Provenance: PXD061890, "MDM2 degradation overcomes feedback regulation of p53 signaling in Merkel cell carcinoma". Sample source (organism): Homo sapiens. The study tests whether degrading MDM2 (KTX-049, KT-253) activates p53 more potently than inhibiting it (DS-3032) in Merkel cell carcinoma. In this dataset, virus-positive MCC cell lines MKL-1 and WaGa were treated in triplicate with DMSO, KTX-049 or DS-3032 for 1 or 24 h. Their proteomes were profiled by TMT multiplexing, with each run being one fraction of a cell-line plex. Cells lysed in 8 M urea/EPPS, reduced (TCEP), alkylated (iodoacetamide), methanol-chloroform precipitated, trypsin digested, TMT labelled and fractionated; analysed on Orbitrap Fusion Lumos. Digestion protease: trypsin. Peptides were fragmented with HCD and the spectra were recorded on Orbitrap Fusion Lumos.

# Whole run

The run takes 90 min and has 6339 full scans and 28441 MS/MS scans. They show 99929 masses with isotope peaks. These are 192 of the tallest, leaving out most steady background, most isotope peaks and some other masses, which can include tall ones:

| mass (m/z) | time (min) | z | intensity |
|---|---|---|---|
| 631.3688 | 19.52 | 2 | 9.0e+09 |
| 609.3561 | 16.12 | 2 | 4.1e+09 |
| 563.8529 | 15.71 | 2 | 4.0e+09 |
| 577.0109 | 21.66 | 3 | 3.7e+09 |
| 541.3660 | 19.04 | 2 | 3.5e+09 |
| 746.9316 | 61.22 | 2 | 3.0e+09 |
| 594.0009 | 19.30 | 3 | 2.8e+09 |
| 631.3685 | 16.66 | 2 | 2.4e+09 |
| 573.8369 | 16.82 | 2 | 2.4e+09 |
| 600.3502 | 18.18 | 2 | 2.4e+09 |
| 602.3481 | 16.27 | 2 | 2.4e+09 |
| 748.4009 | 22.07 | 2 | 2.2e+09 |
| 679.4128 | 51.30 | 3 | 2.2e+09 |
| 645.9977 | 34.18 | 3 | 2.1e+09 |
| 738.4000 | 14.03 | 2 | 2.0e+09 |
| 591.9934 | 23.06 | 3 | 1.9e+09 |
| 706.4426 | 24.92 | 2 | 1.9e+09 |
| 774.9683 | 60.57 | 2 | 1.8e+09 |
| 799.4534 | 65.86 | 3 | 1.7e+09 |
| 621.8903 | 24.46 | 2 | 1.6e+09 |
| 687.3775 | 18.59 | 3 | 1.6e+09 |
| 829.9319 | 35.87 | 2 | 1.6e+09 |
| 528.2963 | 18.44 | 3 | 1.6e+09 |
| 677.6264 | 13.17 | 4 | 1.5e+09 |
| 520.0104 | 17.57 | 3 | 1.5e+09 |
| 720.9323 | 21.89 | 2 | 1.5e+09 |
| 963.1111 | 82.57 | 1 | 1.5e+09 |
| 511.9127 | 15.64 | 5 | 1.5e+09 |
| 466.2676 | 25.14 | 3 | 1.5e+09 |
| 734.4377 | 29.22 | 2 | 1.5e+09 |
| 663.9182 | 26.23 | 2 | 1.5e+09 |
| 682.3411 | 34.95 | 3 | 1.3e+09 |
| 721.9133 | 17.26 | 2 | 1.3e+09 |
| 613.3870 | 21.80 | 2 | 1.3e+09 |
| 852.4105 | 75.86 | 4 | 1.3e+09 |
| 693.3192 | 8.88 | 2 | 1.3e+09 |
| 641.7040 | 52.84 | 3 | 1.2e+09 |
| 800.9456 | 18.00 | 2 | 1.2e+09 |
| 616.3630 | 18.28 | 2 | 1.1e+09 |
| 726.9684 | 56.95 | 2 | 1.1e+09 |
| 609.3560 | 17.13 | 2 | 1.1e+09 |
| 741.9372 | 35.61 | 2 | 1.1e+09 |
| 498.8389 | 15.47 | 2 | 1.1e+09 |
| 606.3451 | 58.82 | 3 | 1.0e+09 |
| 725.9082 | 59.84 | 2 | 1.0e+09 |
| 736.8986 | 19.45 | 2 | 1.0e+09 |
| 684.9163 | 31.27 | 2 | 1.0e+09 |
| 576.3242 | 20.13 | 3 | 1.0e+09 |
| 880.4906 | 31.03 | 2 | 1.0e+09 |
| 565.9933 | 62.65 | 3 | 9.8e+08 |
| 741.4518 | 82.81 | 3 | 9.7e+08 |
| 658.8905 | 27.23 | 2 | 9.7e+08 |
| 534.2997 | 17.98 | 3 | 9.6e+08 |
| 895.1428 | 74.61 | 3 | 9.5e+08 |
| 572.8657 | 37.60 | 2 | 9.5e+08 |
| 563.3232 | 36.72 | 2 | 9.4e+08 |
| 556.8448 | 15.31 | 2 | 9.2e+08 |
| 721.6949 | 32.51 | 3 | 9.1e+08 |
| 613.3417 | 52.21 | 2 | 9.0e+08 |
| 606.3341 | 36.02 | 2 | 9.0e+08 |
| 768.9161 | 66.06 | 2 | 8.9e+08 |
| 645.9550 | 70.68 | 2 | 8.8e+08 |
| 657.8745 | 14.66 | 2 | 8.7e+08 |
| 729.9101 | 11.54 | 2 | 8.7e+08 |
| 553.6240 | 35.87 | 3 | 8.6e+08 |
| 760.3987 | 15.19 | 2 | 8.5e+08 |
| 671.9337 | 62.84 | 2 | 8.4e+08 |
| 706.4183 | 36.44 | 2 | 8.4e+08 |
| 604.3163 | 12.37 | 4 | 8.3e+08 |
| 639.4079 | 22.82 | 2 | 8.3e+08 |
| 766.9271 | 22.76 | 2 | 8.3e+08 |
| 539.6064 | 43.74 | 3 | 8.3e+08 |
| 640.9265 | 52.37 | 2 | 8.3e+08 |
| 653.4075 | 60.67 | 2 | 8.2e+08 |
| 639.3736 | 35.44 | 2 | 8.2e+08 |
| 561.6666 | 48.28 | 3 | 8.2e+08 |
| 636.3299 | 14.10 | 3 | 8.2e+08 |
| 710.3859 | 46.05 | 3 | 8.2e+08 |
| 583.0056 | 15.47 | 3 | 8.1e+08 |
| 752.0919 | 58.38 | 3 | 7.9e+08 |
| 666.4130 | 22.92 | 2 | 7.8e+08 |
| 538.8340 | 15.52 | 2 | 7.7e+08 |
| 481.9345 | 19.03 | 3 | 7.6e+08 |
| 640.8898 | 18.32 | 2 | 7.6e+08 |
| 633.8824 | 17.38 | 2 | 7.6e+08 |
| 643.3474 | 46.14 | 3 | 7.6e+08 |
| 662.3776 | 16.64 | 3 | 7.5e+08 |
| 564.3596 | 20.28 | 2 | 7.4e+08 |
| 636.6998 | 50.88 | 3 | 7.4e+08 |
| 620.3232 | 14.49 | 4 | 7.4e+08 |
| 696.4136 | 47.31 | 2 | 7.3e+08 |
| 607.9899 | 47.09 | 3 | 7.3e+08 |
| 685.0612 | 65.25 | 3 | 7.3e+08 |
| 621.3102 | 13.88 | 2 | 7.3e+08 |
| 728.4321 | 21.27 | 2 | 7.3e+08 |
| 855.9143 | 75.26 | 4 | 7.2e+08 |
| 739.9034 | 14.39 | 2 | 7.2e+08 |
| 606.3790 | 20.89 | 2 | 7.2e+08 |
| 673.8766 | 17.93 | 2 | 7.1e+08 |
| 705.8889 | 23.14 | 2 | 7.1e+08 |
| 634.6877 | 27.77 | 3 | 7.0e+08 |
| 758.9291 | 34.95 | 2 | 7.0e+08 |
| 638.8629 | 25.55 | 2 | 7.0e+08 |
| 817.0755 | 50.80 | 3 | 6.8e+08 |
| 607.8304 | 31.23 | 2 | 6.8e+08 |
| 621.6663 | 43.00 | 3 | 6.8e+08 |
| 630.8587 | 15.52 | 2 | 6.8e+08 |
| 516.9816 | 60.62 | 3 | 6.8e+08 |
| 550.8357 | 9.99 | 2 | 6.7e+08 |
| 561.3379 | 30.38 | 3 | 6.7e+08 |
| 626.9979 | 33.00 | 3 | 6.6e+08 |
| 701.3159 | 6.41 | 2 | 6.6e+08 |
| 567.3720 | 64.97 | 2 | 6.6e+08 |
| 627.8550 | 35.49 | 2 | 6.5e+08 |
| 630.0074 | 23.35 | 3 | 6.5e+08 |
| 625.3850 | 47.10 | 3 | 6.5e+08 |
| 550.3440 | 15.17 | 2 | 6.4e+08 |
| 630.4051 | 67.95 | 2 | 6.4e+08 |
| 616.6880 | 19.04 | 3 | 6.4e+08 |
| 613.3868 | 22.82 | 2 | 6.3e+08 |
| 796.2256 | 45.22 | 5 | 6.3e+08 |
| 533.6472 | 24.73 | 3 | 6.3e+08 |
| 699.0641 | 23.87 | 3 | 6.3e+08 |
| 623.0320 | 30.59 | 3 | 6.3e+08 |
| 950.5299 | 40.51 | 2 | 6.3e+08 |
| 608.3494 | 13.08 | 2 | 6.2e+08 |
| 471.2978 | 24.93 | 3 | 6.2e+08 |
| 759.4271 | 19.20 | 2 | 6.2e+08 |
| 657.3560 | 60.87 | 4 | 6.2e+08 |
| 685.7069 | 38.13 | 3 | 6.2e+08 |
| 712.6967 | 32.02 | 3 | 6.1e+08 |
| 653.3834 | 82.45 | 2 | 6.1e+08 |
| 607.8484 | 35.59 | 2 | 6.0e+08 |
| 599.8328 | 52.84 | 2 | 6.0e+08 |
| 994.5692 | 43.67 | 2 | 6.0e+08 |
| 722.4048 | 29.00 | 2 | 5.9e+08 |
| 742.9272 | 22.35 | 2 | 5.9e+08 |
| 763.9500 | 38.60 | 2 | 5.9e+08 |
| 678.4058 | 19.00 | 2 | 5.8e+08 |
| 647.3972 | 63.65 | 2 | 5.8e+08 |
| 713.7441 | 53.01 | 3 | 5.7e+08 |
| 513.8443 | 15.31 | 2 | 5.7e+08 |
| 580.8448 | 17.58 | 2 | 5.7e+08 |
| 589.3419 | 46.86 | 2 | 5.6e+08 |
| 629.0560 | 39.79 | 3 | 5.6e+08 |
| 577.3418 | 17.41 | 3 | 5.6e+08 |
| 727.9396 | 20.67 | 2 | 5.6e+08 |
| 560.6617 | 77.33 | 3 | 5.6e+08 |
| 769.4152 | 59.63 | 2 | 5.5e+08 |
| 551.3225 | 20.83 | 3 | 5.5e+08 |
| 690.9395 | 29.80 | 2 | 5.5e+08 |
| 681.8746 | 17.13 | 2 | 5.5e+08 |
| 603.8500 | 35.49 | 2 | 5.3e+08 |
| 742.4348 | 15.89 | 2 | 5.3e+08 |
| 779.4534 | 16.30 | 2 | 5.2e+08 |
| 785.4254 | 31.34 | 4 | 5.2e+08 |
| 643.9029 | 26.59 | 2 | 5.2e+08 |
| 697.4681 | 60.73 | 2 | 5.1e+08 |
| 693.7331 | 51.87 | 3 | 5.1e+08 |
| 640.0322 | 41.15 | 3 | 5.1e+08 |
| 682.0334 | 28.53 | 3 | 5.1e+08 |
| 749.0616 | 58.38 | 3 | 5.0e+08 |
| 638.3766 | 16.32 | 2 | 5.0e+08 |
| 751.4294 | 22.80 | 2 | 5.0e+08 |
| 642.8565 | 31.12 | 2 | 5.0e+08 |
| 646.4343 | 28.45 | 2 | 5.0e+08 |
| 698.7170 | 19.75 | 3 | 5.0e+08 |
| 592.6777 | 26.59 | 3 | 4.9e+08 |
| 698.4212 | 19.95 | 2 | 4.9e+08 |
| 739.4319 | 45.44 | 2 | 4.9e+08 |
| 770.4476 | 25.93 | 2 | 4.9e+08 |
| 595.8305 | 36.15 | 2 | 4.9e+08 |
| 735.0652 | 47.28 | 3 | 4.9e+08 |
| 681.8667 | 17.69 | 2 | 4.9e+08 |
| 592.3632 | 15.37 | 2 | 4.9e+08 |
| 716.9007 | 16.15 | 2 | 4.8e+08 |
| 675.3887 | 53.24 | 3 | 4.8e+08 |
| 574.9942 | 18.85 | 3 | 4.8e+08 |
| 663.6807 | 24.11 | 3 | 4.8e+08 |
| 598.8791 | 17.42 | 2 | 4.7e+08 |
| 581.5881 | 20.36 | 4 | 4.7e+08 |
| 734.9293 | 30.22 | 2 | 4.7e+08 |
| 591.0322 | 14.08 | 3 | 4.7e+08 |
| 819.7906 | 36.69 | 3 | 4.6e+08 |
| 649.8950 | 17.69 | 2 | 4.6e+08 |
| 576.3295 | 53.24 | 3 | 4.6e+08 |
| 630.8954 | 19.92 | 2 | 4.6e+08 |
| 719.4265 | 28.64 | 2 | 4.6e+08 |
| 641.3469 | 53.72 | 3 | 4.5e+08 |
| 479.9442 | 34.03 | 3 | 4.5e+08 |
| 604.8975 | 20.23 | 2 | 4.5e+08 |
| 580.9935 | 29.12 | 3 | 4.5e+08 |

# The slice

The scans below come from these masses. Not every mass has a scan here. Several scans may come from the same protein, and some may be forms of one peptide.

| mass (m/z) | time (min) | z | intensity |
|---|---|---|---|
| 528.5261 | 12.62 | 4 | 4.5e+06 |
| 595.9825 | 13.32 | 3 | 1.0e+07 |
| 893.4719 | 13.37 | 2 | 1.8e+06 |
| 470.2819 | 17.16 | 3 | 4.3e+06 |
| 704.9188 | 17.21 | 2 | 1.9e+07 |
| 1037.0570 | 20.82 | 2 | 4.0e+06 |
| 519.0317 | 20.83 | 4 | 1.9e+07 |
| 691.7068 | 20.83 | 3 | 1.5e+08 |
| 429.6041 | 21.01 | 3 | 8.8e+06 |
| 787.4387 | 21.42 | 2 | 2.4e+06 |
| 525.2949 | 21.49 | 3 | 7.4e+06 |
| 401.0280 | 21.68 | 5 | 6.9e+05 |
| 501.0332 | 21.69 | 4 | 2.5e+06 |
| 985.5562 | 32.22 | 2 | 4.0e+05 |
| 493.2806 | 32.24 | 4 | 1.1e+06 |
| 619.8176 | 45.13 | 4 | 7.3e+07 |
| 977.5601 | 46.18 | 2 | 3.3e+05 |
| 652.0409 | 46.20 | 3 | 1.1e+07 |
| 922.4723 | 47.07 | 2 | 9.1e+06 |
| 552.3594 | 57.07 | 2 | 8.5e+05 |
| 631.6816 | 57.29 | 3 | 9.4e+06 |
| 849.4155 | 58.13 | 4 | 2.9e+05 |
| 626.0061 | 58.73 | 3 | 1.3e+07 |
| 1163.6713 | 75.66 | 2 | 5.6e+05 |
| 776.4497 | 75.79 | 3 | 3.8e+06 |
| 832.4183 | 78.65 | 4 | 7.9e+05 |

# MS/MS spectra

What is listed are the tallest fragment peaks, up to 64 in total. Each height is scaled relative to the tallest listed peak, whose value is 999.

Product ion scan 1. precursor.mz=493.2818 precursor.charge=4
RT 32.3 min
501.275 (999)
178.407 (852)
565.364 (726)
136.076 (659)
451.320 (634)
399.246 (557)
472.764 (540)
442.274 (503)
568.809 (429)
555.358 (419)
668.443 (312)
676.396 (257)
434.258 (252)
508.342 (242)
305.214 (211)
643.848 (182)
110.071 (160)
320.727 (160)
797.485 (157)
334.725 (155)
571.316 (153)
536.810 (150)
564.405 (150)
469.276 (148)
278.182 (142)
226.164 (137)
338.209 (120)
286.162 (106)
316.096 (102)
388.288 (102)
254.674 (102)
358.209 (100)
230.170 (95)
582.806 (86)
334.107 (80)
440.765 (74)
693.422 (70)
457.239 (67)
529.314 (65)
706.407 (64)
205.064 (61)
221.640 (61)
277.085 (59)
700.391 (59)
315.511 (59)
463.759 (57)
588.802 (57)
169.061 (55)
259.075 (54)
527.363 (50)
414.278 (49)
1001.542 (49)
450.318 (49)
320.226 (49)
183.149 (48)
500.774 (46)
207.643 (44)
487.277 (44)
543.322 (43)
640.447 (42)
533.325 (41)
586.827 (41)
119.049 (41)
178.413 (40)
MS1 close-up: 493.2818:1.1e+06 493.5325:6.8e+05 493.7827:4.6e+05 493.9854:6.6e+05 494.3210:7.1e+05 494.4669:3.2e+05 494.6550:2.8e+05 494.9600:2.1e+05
Explained peaks:
451.32,y1
226.16,y1(2+)
508.34,y2
254.67,y2(2+)
565.36,y3
693.42,y4
442.27,b1
221.64,b1(2+)
555.36,b2
278.18,b2(2+)
668.44,b3
334.73,b3(2+)
797.49,b4
399.25,b4(2+)
472.76,b5(2+)
1001.54,b6
501.28,b6(2+)
582.81,b7(2+)
676.40,y4-NH3
463.76,b5-H2O(2+)
414.28,a1
527.36,a2
640.45,a3
205.06,internal M[+15.9949]G
259.08,internal EM[+15.9949]-H2O
277.09,internal EM[+15.9949]
316.10,internal EM[+15.9949]G-H2O
334.11,internal EM[+15.9949]G
110.07,immonium H
136.08,immonium Y
305.21,tag ion
Call: [+304.2071]-HLIEM[+15.9949]GYLQGGK[+304.2071] (99%)
From: N-acylneuraminate cytidylyltransferase (CMAS, Q8NFW8)

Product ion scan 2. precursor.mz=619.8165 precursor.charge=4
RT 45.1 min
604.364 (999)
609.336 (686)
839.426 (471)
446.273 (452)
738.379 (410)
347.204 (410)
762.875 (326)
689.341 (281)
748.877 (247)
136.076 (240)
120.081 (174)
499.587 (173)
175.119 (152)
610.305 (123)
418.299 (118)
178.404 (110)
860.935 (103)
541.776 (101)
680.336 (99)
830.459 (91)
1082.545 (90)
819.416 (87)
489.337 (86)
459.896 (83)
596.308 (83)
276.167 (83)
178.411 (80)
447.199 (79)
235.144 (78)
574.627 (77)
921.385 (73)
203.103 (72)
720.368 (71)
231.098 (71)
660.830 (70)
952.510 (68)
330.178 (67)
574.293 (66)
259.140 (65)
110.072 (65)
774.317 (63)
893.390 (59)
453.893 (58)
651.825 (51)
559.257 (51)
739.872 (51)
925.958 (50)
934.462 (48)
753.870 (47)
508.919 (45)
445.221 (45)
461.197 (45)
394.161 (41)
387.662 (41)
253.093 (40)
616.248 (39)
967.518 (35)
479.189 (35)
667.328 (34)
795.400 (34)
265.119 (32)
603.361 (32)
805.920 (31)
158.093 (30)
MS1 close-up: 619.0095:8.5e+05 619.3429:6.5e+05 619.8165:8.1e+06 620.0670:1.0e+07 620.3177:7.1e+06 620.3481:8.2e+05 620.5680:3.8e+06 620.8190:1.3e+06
Explained peaks:
175.12,y1
276.17,y2
347.20,y3
446.27,y4
609.34,y5
738.38,y6
839.43,y7
952.51,y8
418.30,b1
489.34,b2
604.36,b3
830.46,b5
967.52,b6
1082.55,b7
541.78,b7(2+)
610.31,b8(2+)
660.83,b9(2+)
689.34,b10(2+)
459.90,b10(3+)
762.88,b11(2+)
508.92,b11(3+)
819.42,b12(2+)
934.46,b14(2+)
158.09,y1-NH3
259.14,y2-NH3
330.18,y3-NH3
720.37,y6-H2O
651.83,b9-H2O(2+)
680.34,b10-H2O(2+)
753.87,b11-H2O(2+)
860.94,b13-H2O(2+)
203.10,internal TE-CO
231.10,internal TE
253.09,internal HD
394.16,internal TEY
479.19,internal DPEH
616.25,internal PEHDH
110.07,immonium H
120.08,immonium F
136.08,immonium Y
Call: [+304.2071]-IADPEHDHTGFLTEYVATR (99%)
From: Mitogen-activated protein kinase 3 (MAPK3, P27361)

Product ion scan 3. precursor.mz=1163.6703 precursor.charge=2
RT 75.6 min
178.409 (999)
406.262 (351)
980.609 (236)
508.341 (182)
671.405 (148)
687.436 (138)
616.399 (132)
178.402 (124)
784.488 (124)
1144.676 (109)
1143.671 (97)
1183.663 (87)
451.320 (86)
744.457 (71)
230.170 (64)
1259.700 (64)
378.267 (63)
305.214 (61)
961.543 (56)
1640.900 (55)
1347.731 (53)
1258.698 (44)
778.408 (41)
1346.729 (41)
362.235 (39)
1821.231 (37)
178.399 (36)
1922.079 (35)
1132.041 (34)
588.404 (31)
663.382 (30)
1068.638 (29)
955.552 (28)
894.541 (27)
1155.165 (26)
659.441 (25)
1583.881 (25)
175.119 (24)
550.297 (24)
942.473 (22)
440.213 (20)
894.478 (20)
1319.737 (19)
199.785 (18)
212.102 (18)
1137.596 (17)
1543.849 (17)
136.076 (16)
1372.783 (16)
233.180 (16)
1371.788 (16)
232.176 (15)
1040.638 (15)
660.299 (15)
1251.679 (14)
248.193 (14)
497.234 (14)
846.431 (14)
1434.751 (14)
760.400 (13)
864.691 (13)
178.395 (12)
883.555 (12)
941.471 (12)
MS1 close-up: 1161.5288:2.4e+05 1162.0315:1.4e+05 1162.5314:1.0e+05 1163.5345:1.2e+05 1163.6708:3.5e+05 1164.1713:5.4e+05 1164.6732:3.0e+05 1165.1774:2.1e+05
Explained peaks:
451.32,y1
508.34,y2
671.41,y3
784.49,y4
883.56,y5
980.61,y6
1143.67,y7
1258.70,y8
1371.79,y9
406.26,b1
616.40,b3
687.44,b4
744.46,b5
955.55,b7
1068.64,b8
1183.66,b9
1346.73,b10
378.27,a1
588.40,a3
659.44,a4
1040.64,a8
1155.17,parent-NH3(2+)
212.10,internal PN
440.21,internal PNID
550.30,internal PLAGPN
136.08,immonium Y
305.21,tag ion
1144.68,y7 isotope
1259.70,y8 isotope
1347.73,b10 isotope
1372.78,y9 isotope
Call: [+304.2071]-TPLAGPNIDYPVLYGK[+304.2071] (99%)
From: E3 SUMO-protein ligase PIAS4 (PIAS4, Q8N2W9)

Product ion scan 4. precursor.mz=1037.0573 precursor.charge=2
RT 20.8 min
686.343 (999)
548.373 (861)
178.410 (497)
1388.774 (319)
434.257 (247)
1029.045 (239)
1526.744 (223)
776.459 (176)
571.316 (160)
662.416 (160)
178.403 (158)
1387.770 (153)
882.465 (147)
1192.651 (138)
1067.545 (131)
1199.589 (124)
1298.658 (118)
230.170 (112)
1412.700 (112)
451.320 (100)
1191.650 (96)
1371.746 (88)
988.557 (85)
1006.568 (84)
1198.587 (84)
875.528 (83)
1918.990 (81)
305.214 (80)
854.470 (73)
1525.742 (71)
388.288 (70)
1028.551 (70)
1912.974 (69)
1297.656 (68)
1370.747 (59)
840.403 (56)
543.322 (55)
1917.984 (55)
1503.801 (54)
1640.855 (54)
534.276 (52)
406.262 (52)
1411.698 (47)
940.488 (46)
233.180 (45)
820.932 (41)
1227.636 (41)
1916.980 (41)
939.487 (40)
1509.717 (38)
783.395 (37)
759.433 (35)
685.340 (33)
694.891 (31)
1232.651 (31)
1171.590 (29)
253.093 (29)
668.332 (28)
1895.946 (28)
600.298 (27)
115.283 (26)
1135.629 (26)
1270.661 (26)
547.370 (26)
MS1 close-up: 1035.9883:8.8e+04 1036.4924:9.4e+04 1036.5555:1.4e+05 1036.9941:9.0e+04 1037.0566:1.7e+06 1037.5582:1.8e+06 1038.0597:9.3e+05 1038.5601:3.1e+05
Explained peaks:
451.32,y1
548.37,y2
662.42,y3
776.46,y4
875.53,y5
1006.57,y6
1191.65,y8
1387.77,y10
434.26,b1
571.32,b2
686.34,b3
783.40,b4
882.47,b5
939.49,b6
1067.55,b7
534.28,b7(2+)
1198.59,b8
1297.66,b9
1411.70,b10
1525.74,b11
759.43,y4-NH3
1370.75,y10-NH3
668.33,b3-H2O
406.26,a1
543.32,a2
854.47,a5
1028.55,parent-NH3(2+)
253.09,internal HD
305.21,tag ion
940.49,b6 isotope
1192.65,y8 isotope
1199.59,b8 isotope
1371.75,y10-NH3 isotope
Call: [+304.2071]-EHDPVGQMVNNPK[+304.2071] (99%)
From: Exportin-2 (CSE1L, P55060)

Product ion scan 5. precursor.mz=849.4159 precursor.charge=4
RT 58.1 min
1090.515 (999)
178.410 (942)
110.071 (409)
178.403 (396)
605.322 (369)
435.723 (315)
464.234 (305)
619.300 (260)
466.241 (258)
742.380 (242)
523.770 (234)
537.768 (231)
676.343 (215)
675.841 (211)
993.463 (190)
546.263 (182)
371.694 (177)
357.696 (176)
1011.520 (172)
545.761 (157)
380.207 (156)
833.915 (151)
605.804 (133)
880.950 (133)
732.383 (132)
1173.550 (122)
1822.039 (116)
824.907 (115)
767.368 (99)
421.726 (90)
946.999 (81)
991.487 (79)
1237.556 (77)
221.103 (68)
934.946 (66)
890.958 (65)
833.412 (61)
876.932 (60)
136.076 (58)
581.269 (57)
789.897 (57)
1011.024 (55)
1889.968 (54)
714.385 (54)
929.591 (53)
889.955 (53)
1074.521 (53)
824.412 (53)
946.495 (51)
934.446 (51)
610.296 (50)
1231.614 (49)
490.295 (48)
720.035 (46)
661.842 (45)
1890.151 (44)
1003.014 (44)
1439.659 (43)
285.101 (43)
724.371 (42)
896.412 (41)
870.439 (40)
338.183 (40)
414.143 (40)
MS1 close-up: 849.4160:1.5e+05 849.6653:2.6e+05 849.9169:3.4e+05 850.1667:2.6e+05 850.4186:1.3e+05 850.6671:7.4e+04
Explained peaks:
338.18,y2
466.24,y3
581.27,y4
767.37,y6
896.41,y7
993.46,y8
1090.52,y9
545.76,y9(2+)
1237.56,y10
490.30,b2
605.32,b3
742.38,b4
371.69,b4(2+)
870.44,b5
435.72,b5(2+)
464.23,b6(2+)
1074.52,b7
537.77,b7(2+)
619.30,b8(2+)
675.84,b9(2+)
732.38,b10(2+)
789.90,b11(2+)
833.41,b12(2+)
889.96,b13(2+)
946.50,b14(2+)
1011.02,b15(2+)
720.04,b16(3+)
1173.55,y10-CH4SO
1439.66,y12-CH4SO
724.37,b4-H2O
610.30,b8-H2O(2+)
824.41,b12-H2O(2+)
824.91,b12-NH3(2+)
880.95,b13-H2O(2+)
714.39,a4
285.10,internal HM[+15.9949]
414.14,internal EHM[+15.9949]
110.07,immonium H
136.08,immonium Y
546.26,y9(2+) isotope
676.34,b9(2+) isotope
947.00,b14(2+) isotope
Call: [+304.2071]-ANDHQGFYLLN[+0.9840]SIIEHM[+15.9949]PPESVDQYR (98%)
From: Exportin-2 (CSE1L, P55060)

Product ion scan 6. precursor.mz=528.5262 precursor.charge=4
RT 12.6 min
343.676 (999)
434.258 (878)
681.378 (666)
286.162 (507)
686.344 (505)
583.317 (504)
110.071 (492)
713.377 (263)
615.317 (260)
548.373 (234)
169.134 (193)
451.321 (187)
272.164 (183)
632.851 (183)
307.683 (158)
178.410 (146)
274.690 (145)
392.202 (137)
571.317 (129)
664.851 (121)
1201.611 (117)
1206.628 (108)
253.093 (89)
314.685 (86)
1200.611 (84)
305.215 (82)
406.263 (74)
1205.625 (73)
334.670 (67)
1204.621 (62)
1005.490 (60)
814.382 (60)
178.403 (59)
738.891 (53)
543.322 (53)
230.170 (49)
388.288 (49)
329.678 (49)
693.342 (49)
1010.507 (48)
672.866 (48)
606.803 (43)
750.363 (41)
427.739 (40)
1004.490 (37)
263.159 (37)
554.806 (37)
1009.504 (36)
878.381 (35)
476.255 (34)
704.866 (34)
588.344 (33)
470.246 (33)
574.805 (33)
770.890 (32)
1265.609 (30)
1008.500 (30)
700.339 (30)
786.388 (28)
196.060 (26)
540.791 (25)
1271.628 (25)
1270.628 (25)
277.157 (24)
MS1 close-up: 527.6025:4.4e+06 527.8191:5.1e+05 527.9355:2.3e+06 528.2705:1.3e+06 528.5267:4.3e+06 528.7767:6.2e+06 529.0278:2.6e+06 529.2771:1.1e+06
Explained peaks: none made
Call: none found

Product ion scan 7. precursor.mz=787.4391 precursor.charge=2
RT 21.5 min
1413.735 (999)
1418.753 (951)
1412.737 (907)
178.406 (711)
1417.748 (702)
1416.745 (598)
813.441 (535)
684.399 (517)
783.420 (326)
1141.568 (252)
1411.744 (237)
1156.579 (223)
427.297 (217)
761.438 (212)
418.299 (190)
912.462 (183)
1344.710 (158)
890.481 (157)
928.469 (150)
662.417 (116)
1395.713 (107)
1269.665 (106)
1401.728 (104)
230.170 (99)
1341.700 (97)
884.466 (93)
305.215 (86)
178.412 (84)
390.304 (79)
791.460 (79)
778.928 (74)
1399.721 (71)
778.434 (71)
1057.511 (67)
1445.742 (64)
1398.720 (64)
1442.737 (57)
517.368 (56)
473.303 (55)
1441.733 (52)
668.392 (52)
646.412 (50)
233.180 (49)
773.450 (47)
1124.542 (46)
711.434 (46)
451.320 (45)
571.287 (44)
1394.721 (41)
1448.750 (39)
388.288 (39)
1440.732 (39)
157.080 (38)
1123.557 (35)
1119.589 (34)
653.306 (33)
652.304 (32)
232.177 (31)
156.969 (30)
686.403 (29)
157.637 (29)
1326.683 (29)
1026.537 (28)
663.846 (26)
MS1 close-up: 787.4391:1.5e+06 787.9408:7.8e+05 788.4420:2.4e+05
Explained peaks:
451.32,y1
662.42,y3
813.44,y4
928.47,y5
1057.51,y6
1156.58,y7
418.30,b1
517.37,b2
646.41,b3
761.44,b4
912.46,b5
1123.56,b7
390.30,a1
884.47,a5
778.43,parent-H2O(2+)
778.93,parent-NH3(2+)
305.22,tag ion
Call: [+304.2071]-IVEDEPNK[+304.2071] with a sodium ion in place of a proton (+21.982 Da); the site is not settled (90%)
From: Exportin-2 (CSE1L, P55060)

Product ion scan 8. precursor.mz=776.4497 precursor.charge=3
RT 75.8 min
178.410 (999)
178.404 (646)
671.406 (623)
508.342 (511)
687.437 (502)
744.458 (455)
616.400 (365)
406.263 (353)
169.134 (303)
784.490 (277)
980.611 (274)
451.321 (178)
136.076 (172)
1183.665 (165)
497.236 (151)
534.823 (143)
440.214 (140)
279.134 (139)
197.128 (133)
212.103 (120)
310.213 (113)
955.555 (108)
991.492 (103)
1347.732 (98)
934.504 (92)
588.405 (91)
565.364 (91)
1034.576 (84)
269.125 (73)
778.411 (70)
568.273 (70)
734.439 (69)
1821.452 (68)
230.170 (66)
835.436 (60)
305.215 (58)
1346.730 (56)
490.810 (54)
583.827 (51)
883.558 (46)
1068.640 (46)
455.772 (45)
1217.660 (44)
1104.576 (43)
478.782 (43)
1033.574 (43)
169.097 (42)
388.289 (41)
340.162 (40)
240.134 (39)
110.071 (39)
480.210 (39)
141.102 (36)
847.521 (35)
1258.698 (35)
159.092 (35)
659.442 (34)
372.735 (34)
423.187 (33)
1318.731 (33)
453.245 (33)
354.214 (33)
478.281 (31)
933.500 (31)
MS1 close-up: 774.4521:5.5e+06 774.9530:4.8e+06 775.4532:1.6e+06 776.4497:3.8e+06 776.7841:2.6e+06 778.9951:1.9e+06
Explained peaks:
451.32,y1
508.34,y2
671.41,y3
784.49,y4
883.56,y5
980.61,y6
490.81,y6(2+)
1258.70,y8
406.26,b1
616.40,b3
687.44,b4
744.46,b5
955.56,b7
1068.64,b8
1183.67,b9
1346.73,b10
588.41,a3
659.44,a4
1318.73,a10
169.13,internal PV-CO
197.13,internal PV
212.10,internal PN
269.13,internal GPN
310.21,internal PVL
340.16,internal AGPN
440.21,internal PNID
136.08,immonium Y
305.22,tag ion
1347.73,b10 isotope
Call: [+304.2071]-TPLAGPNIDYPVLYGK[+304.2071] picked at isotope +1 (99%)
From: E3 SUMO-protein ligase PIAS4 (PIAS4, Q8N2W9)

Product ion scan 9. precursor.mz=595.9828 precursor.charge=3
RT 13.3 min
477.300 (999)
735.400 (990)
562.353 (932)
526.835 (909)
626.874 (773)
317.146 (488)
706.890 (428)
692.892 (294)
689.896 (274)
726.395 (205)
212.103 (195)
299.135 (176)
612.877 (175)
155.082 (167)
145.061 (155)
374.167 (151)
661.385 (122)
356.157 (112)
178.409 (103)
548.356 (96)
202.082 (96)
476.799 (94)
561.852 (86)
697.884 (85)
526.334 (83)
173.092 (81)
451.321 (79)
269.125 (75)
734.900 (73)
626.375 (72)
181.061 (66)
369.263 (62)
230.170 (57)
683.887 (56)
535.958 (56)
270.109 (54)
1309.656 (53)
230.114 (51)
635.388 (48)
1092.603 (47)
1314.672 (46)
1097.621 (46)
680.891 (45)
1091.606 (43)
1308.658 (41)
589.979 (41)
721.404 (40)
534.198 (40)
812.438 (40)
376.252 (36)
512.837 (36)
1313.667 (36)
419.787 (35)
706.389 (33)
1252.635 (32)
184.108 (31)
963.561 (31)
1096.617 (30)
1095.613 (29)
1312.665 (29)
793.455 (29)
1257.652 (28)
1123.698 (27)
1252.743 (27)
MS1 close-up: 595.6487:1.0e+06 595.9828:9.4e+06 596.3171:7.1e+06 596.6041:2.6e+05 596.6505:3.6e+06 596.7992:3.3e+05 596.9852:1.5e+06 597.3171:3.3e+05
Explained peaks:
317.15,y4
374.17,y5
534.20,y6
369.26,b1(2+)
419.79,b2(2+)
477.30,b3(2+)
526.84,b4(2+)
1123.70,b5
562.35,b5(2+)
1252.74,b6
626.87,b6(2+)
706.89,b7(2+)
735.40,b8(2+)
812.44,b10(2+)
145.06,y2-H2O
202.08,y3-H2O
299.14,y4-H2O
356.16,y5-H2O
697.88,b7-H2O(2+)
726.40,b8-H2O(2+)
589.98,parent-H2O(3+)
155.08,internal GP
212.10,internal GPG
269.13,internal GPGG
Call: [+304.2071]-K[+304.2071]TDVAEC[+57.0215]GPGGS (99%)
From: Bromodomain-containing protein 7 (BRD7, Q9NPI1)

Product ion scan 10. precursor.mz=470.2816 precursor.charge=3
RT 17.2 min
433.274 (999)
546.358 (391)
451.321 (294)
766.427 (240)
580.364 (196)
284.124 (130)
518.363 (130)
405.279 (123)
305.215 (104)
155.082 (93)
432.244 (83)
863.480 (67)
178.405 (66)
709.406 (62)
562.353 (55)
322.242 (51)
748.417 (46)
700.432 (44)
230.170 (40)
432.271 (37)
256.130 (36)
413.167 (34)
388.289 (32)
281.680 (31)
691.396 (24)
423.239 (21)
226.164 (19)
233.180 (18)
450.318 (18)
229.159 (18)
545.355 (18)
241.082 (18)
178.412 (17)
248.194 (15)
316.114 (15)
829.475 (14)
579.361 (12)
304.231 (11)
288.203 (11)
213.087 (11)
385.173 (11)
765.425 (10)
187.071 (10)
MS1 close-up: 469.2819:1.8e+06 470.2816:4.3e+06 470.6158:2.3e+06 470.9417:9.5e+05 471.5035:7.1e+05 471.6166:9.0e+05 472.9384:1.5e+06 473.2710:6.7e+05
Explained peaks:
451.32,y1
226.16,y1(2+)
580.36,y2
709.41,y3
766.43,y4
863.48,y5
432.24,y5(2+)
433.27,b1
546.36,b2
700.43,b4
829.48,b5
562.35,y2-H2O
281.68,y2-H2O(2+)
691.40,y3-H2O
748.42,y4-H2O
423.24,y5-H2O(2+)
405.28,a1
518.36,a2
155.08,internal PG
187.07,internal GE
284.12,internal PGE
316.11,internal GEE
413.17,internal PGEE
305.22,tag ion
Call: [+304.2071]-QIPGEEK[+304.2071] (99%)
From: Bromodomain-containing protein 7 (BRD7, Q9NPI1)

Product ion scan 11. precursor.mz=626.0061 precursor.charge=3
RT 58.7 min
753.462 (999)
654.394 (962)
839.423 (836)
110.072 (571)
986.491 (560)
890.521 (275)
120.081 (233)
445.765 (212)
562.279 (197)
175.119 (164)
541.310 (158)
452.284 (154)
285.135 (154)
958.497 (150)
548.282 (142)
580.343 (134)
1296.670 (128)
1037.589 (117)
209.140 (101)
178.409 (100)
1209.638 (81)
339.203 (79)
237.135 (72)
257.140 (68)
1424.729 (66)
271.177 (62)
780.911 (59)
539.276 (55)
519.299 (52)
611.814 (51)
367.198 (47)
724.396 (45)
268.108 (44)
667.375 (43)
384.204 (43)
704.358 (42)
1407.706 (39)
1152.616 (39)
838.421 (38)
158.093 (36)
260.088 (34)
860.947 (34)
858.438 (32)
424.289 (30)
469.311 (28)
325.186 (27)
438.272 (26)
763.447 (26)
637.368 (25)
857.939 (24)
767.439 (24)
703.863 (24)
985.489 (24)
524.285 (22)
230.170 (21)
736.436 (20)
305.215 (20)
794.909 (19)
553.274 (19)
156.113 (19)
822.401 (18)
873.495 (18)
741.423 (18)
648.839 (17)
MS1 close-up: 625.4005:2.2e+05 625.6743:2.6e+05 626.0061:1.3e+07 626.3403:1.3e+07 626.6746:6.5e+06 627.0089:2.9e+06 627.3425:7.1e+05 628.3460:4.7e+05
Explained peaks:
175.12,y1
541.31,y5
654.39,y6
753.46,y7
890.52,y8
445.77,y8(2+)
1037.59,y9
519.30,y9(2+)
1152.62,y10
1209.64,y11
1296.67,y12
648.84,y12(2+)
1424.73,y13
452.28,b1
580.34,b2
667.38,b3
724.40,b4
839.42,b5
986.49,b6
562.28,b7(2+)
611.81,b8(2+)
794.91,b12(2+)
158.09,y1-NH3
271.18,y2-NH3
524.29,y5-NH3
637.37,y6-NH3
736.44,y7-NH3
873.50,y8-NH3
1407.71,y13-NH3
703.86,y13-H2O(2+)
704.36,y13-NH3(2+)
822.40,b5-NH3
553.27,b7-H2O(2+)
424.29,a1
958.50,a6
209.14,internal HV-CO
237.14,internal HV
257.14,internal FH-CO
260.09,internal SGD
285.14,internal FH
367.20,internal VIN[-17.0265]G
384.20,internal FHV
110.07,immonium H
120.08,immonium F
305.22,tag ion
Call: [+304.2071]-FQSGDFHVIN[-17.0265]GVLR (70%)
From: Exportin-2 (CSE1L, P55060), if the peptide is right

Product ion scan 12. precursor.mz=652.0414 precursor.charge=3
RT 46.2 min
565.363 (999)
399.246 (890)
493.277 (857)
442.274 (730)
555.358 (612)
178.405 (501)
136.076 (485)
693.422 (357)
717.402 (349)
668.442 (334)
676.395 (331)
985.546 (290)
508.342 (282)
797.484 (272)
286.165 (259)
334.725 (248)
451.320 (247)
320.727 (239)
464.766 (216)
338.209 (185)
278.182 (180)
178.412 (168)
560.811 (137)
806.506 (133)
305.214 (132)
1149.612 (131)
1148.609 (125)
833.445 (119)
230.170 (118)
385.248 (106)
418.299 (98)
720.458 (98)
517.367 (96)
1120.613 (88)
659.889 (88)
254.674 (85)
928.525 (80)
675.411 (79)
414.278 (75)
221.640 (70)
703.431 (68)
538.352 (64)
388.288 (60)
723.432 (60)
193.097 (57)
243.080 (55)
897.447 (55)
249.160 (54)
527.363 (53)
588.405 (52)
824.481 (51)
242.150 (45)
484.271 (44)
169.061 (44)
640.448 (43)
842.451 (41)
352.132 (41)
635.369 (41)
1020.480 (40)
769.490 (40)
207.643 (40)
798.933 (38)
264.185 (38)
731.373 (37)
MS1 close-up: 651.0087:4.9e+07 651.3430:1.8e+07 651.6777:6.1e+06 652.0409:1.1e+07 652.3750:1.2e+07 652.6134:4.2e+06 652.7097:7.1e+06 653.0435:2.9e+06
Relative to scan 1, the neutral mass is about 16.00 Da lighter. Recurring here: scan 1's b3(2+), b4, b4(2+), y1, y2, y2(2+), y3 and y4. Shifted by that mass, divided by the ion's charge: that scan's b5(2+) to 464.77, b6 to 985.55, b6(2+) to 493.28.
Explained peaks:
451.32,y1
508.34,y2
254.67,y2(2+)
565.36,y3
693.42,y4
806.51,y5
442.27,b1
221.64,b1(2+)
555.36,b2
278.18,b2(2+)
668.44,b3
334.73,b3(2+)
797.48,b4
399.25,b4(2+)
928.53,b5
464.77,b5(2+)
985.55,b6
493.28,b6(2+)
1148.61,b7
675.41,y4-H2O
676.40,y4-NH3
484.27,b6-H2O(2+)
414.28,a1
527.36,a2
640.45,a3
769.49,a4
1120.61,a7
242.15,internal LQ
352.13,internal MGY
136.08,immonium Y
305.21,tag ion
1149.61,b7 isotope
Call: [+304.2071]-HLIEMGYLQGGK[+304.2071] (99%)
From: N-acylneuraminate cytidylyltransferase (CMAS, Q8NFW8)

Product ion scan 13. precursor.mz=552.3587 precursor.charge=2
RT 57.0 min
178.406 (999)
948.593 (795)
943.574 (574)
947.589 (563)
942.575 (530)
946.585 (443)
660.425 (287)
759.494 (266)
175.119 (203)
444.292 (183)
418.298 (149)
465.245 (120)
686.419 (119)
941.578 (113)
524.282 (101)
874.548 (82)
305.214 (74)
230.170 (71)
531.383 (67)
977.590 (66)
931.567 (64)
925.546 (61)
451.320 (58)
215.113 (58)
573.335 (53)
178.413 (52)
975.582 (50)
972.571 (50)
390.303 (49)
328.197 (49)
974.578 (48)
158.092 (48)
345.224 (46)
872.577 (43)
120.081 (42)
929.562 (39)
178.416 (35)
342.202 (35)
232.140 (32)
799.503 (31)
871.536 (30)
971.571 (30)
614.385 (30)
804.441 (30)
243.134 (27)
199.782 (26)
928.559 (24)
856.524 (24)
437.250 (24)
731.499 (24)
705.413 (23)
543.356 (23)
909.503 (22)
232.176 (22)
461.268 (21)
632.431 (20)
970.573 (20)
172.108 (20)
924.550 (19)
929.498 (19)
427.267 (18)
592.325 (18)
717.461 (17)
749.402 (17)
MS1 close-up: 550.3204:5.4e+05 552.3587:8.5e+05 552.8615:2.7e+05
Explained peaks:
175.12,y1
232.14,y2
345.22,y3
444.29,y4
573.34,y5
686.42,y6
418.30,b1
531.38,b2
660.43,b3
759.49,b4
872.58,b5
158.09,y1-NH3
215.11,y2-NH3
328.20,y3-NH3
427.27,y4-NH3
390.30,a1
632.43,a3
731.50,a4
543.36,parent-H2O(2+)
342.20,internal LEV
305.21,tag ion
Call: [+304.2071]-LLEVIGR (65%); or [+304.2071]-LLEIVGR (5%)
The peaks leave doubt about the order of one residue pair.

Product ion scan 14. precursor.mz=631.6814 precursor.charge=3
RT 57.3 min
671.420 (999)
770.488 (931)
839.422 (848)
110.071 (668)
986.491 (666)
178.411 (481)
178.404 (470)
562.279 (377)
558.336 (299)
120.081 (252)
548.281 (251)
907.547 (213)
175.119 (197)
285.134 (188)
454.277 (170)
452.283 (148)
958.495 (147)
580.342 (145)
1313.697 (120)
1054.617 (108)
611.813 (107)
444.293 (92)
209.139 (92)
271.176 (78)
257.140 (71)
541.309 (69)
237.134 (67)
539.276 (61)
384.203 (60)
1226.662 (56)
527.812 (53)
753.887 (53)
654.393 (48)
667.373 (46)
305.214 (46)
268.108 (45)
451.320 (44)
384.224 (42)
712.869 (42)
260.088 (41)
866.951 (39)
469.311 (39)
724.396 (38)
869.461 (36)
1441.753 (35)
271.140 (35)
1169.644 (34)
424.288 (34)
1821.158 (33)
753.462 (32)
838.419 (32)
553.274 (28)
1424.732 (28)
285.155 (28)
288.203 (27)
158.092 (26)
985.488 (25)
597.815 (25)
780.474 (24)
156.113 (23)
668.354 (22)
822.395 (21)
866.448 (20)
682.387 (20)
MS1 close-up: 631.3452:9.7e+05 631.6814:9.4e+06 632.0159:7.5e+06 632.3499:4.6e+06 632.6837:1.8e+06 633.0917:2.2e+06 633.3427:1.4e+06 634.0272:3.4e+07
Explained peaks:
175.12,y1
288.20,y2
444.29,y4
558.34,y5
671.42,y6
770.49,y7
907.55,y8
454.28,y8(2+)
1054.62,y9
527.81,y9(2+)
1169.64,y10
1226.66,y11
1313.70,y12
1441.75,y13
452.28,b1
580.34,b2
667.37,b3
724.40,b4
839.42,b5
986.49,b6
562.28,b7(2+)
611.81,b8(2+)
668.35,b9(2+)
753.89,b11(2+)
158.09,y1-NH3
271.18,y2-NH3
541.31,y5-NH3
654.39,y6-NH3
753.46,y7-NH3
1424.73,y13-NH3
712.87,y13-NH3(2+)
822.40,b5-NH3
553.27,b7-H2O(2+)
424.29,a1
958.50,a6
209.14,internal HV-CO
237.13,internal HV
257.14,internal FH-CO
260.09,internal SGD
271.14,internal NGV
285.13,internal FH
285.16,internal ING
384.20,internal FHV
384.22,internal VING
110.07,immonium H
120.08,immonium F
305.21,tag ion
Call: [+304.2071]-FQSGDFHVINGVLR (99%)
From: Exportin-2 (CSE1L, P55060)

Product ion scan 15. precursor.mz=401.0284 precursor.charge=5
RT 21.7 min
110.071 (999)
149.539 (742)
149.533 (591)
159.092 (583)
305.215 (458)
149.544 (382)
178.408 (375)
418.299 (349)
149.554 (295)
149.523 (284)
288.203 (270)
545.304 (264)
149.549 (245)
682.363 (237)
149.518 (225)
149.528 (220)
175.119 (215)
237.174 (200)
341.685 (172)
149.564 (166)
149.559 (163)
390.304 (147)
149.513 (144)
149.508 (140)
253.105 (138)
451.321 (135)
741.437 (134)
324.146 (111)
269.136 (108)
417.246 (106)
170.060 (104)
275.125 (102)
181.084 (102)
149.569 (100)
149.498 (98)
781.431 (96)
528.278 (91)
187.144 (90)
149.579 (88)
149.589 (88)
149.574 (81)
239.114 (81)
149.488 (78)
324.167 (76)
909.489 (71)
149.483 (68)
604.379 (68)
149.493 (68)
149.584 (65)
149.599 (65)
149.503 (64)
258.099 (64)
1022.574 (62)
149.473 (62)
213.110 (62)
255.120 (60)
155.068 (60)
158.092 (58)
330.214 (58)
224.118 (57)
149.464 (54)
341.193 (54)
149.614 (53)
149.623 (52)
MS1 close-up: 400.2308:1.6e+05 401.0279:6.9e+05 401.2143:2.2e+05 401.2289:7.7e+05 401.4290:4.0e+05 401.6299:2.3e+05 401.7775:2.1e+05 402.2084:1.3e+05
Explained peaks:
175.12,y1
288.20,y2
417.25,y3
545.30,y4
682.36,y5
341.69,y5(2+)
781.43,y6
909.49,y7
1022.57,y8
418.30,b1
604.38,b2
741.44,b3
158.09,y1-NH3
528.28,y4-NH3
390.30,a1
110.07,immonium H
159.09,immonium W
305.22,tag ion
Call: [+304.2071]-LWHHTLQVHQELR (99%)
From: tRNA-dihydrouridine(16/17) synthase [NAD(P)(+)]-like (DUS1L, Q6P1R4)

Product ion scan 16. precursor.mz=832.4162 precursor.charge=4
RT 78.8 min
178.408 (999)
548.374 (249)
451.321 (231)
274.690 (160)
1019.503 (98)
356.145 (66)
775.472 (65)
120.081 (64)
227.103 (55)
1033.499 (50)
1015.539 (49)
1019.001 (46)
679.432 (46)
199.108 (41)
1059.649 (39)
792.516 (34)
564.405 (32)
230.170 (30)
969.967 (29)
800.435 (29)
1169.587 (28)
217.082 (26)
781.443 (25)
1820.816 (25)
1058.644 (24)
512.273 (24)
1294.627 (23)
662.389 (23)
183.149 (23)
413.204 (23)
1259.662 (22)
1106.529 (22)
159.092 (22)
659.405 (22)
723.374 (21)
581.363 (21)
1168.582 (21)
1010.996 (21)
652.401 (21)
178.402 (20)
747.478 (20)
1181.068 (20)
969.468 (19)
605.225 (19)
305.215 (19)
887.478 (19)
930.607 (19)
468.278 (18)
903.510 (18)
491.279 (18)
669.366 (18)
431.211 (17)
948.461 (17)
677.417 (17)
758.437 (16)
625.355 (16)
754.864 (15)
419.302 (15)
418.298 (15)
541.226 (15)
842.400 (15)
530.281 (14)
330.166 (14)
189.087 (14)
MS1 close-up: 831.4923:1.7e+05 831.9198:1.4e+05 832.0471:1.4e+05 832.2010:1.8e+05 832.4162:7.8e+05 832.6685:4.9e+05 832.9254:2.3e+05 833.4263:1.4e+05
Explained peaks: none made
Call: unassigned

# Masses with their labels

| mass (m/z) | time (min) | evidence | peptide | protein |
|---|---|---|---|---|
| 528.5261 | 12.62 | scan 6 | unknown | - |
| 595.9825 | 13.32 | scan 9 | [+304.2071]-K[+304.2071]TDVAEC[+57.0215]GPGGS | BRD7 |
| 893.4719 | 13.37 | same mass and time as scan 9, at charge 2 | [+304.2071]-K[+304.2071]TDVAEC[+57.0215]GPGGS | BRD7 |
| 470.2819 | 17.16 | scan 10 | [+304.2071]-QIPGEEK[+304.2071] | BRD7 |
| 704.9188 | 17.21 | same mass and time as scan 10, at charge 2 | [+304.2071]-QIPGEEK[+304.2071] | BRD7 |
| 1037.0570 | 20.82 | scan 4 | [+304.2071]-EHDPVGQMVNNPK[+304.2071] | CSE1L |
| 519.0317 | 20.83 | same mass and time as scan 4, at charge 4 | [+304.2071]-EHDPVGQMVNNPK[+304.2071] | CSE1L |
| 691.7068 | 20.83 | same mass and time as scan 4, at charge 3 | [+304.2071]-EHDPVGQMVNNPK[+304.2071] | CSE1L |
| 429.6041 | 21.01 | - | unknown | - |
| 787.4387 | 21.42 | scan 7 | [+304.2071]-IVEDEPNK[+304.2071] and a sodium ion in place of a proton (+21.982 Da), position not fixed by the fragments | CSE1L |
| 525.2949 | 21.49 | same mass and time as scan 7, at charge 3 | [+304.2071]-IVEDEPNK[+304.2071] + a sodium ion in place of a proton (+21.982 Da) (site open) | CSE1L |
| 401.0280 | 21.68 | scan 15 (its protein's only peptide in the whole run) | [+304.2071]-LWHHTLQVHQELR | DUS1L (rests on one peptide) |
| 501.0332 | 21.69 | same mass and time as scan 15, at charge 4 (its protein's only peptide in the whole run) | [+304.2071]-LWHHTLQVHQELR | DUS1L (rests on one peptide) |
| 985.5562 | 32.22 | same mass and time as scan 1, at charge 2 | [+304.2071]-HLIEM[+15.9949]GYLQGGK[+304.2071] | CMAS |
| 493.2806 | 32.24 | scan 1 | [+304.2071]-HLIEM[+15.9949]GYLQGGK[+304.2071] | CMAS |
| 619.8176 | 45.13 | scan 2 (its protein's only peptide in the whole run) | [+304.2071]-IADPEHDHTGFLTEYVATR | MAPK3 (rests on one peptide) |
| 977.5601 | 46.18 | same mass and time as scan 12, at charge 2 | [+304.2071]-HLIEMGYLQGGK[+304.2071] | CMAS |
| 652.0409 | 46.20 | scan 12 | [+304.2071]-HLIEMGYLQGGK[+304.2071] | CMAS |
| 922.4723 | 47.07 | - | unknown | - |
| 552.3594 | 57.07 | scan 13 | [+304.2071]-LLEVIGR (uncertain) | - |
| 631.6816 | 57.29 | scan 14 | [+304.2071]-FQSGDFHVINGVLR | CSE1L |
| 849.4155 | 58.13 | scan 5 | [+304.2071]-ANDHQGFYLLN[+0.9840]SIIEHM[+15.9949]PPESVDQYR | CSE1L |
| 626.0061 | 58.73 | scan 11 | [+304.2071]-FQSGDFHVIN[-17.0265]GVLR (uncertain) | CSE1L, if the peptide is right |
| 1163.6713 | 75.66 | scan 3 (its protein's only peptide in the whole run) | [+304.2071]-TPLAGPNIDYPVLYGK[+304.2071] | PIAS4 (rests on one peptide) |
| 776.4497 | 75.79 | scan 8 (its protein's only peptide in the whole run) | [+304.2071]-TPLAGPNIDYPVLYGK[+304.2071] picked at isotope +1 | PIAS4 (rests on one peptide) |
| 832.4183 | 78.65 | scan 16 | unknown | - |

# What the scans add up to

- Scans 4, 5, 7 and 14: 4 peptides of Exportin-2 (CSE1L, P55060). These scans cover residues 76-83, 138-151, 742-767 and 913-925 of its 971 residues. Scan 11 may belong here too.
- Scans 9 and 10: 2 peptides of Bromodomain-containing protein 7 (BRD7, Q9NPI1). These scans cover residues 72-78 and 640-651 of its 651 residues.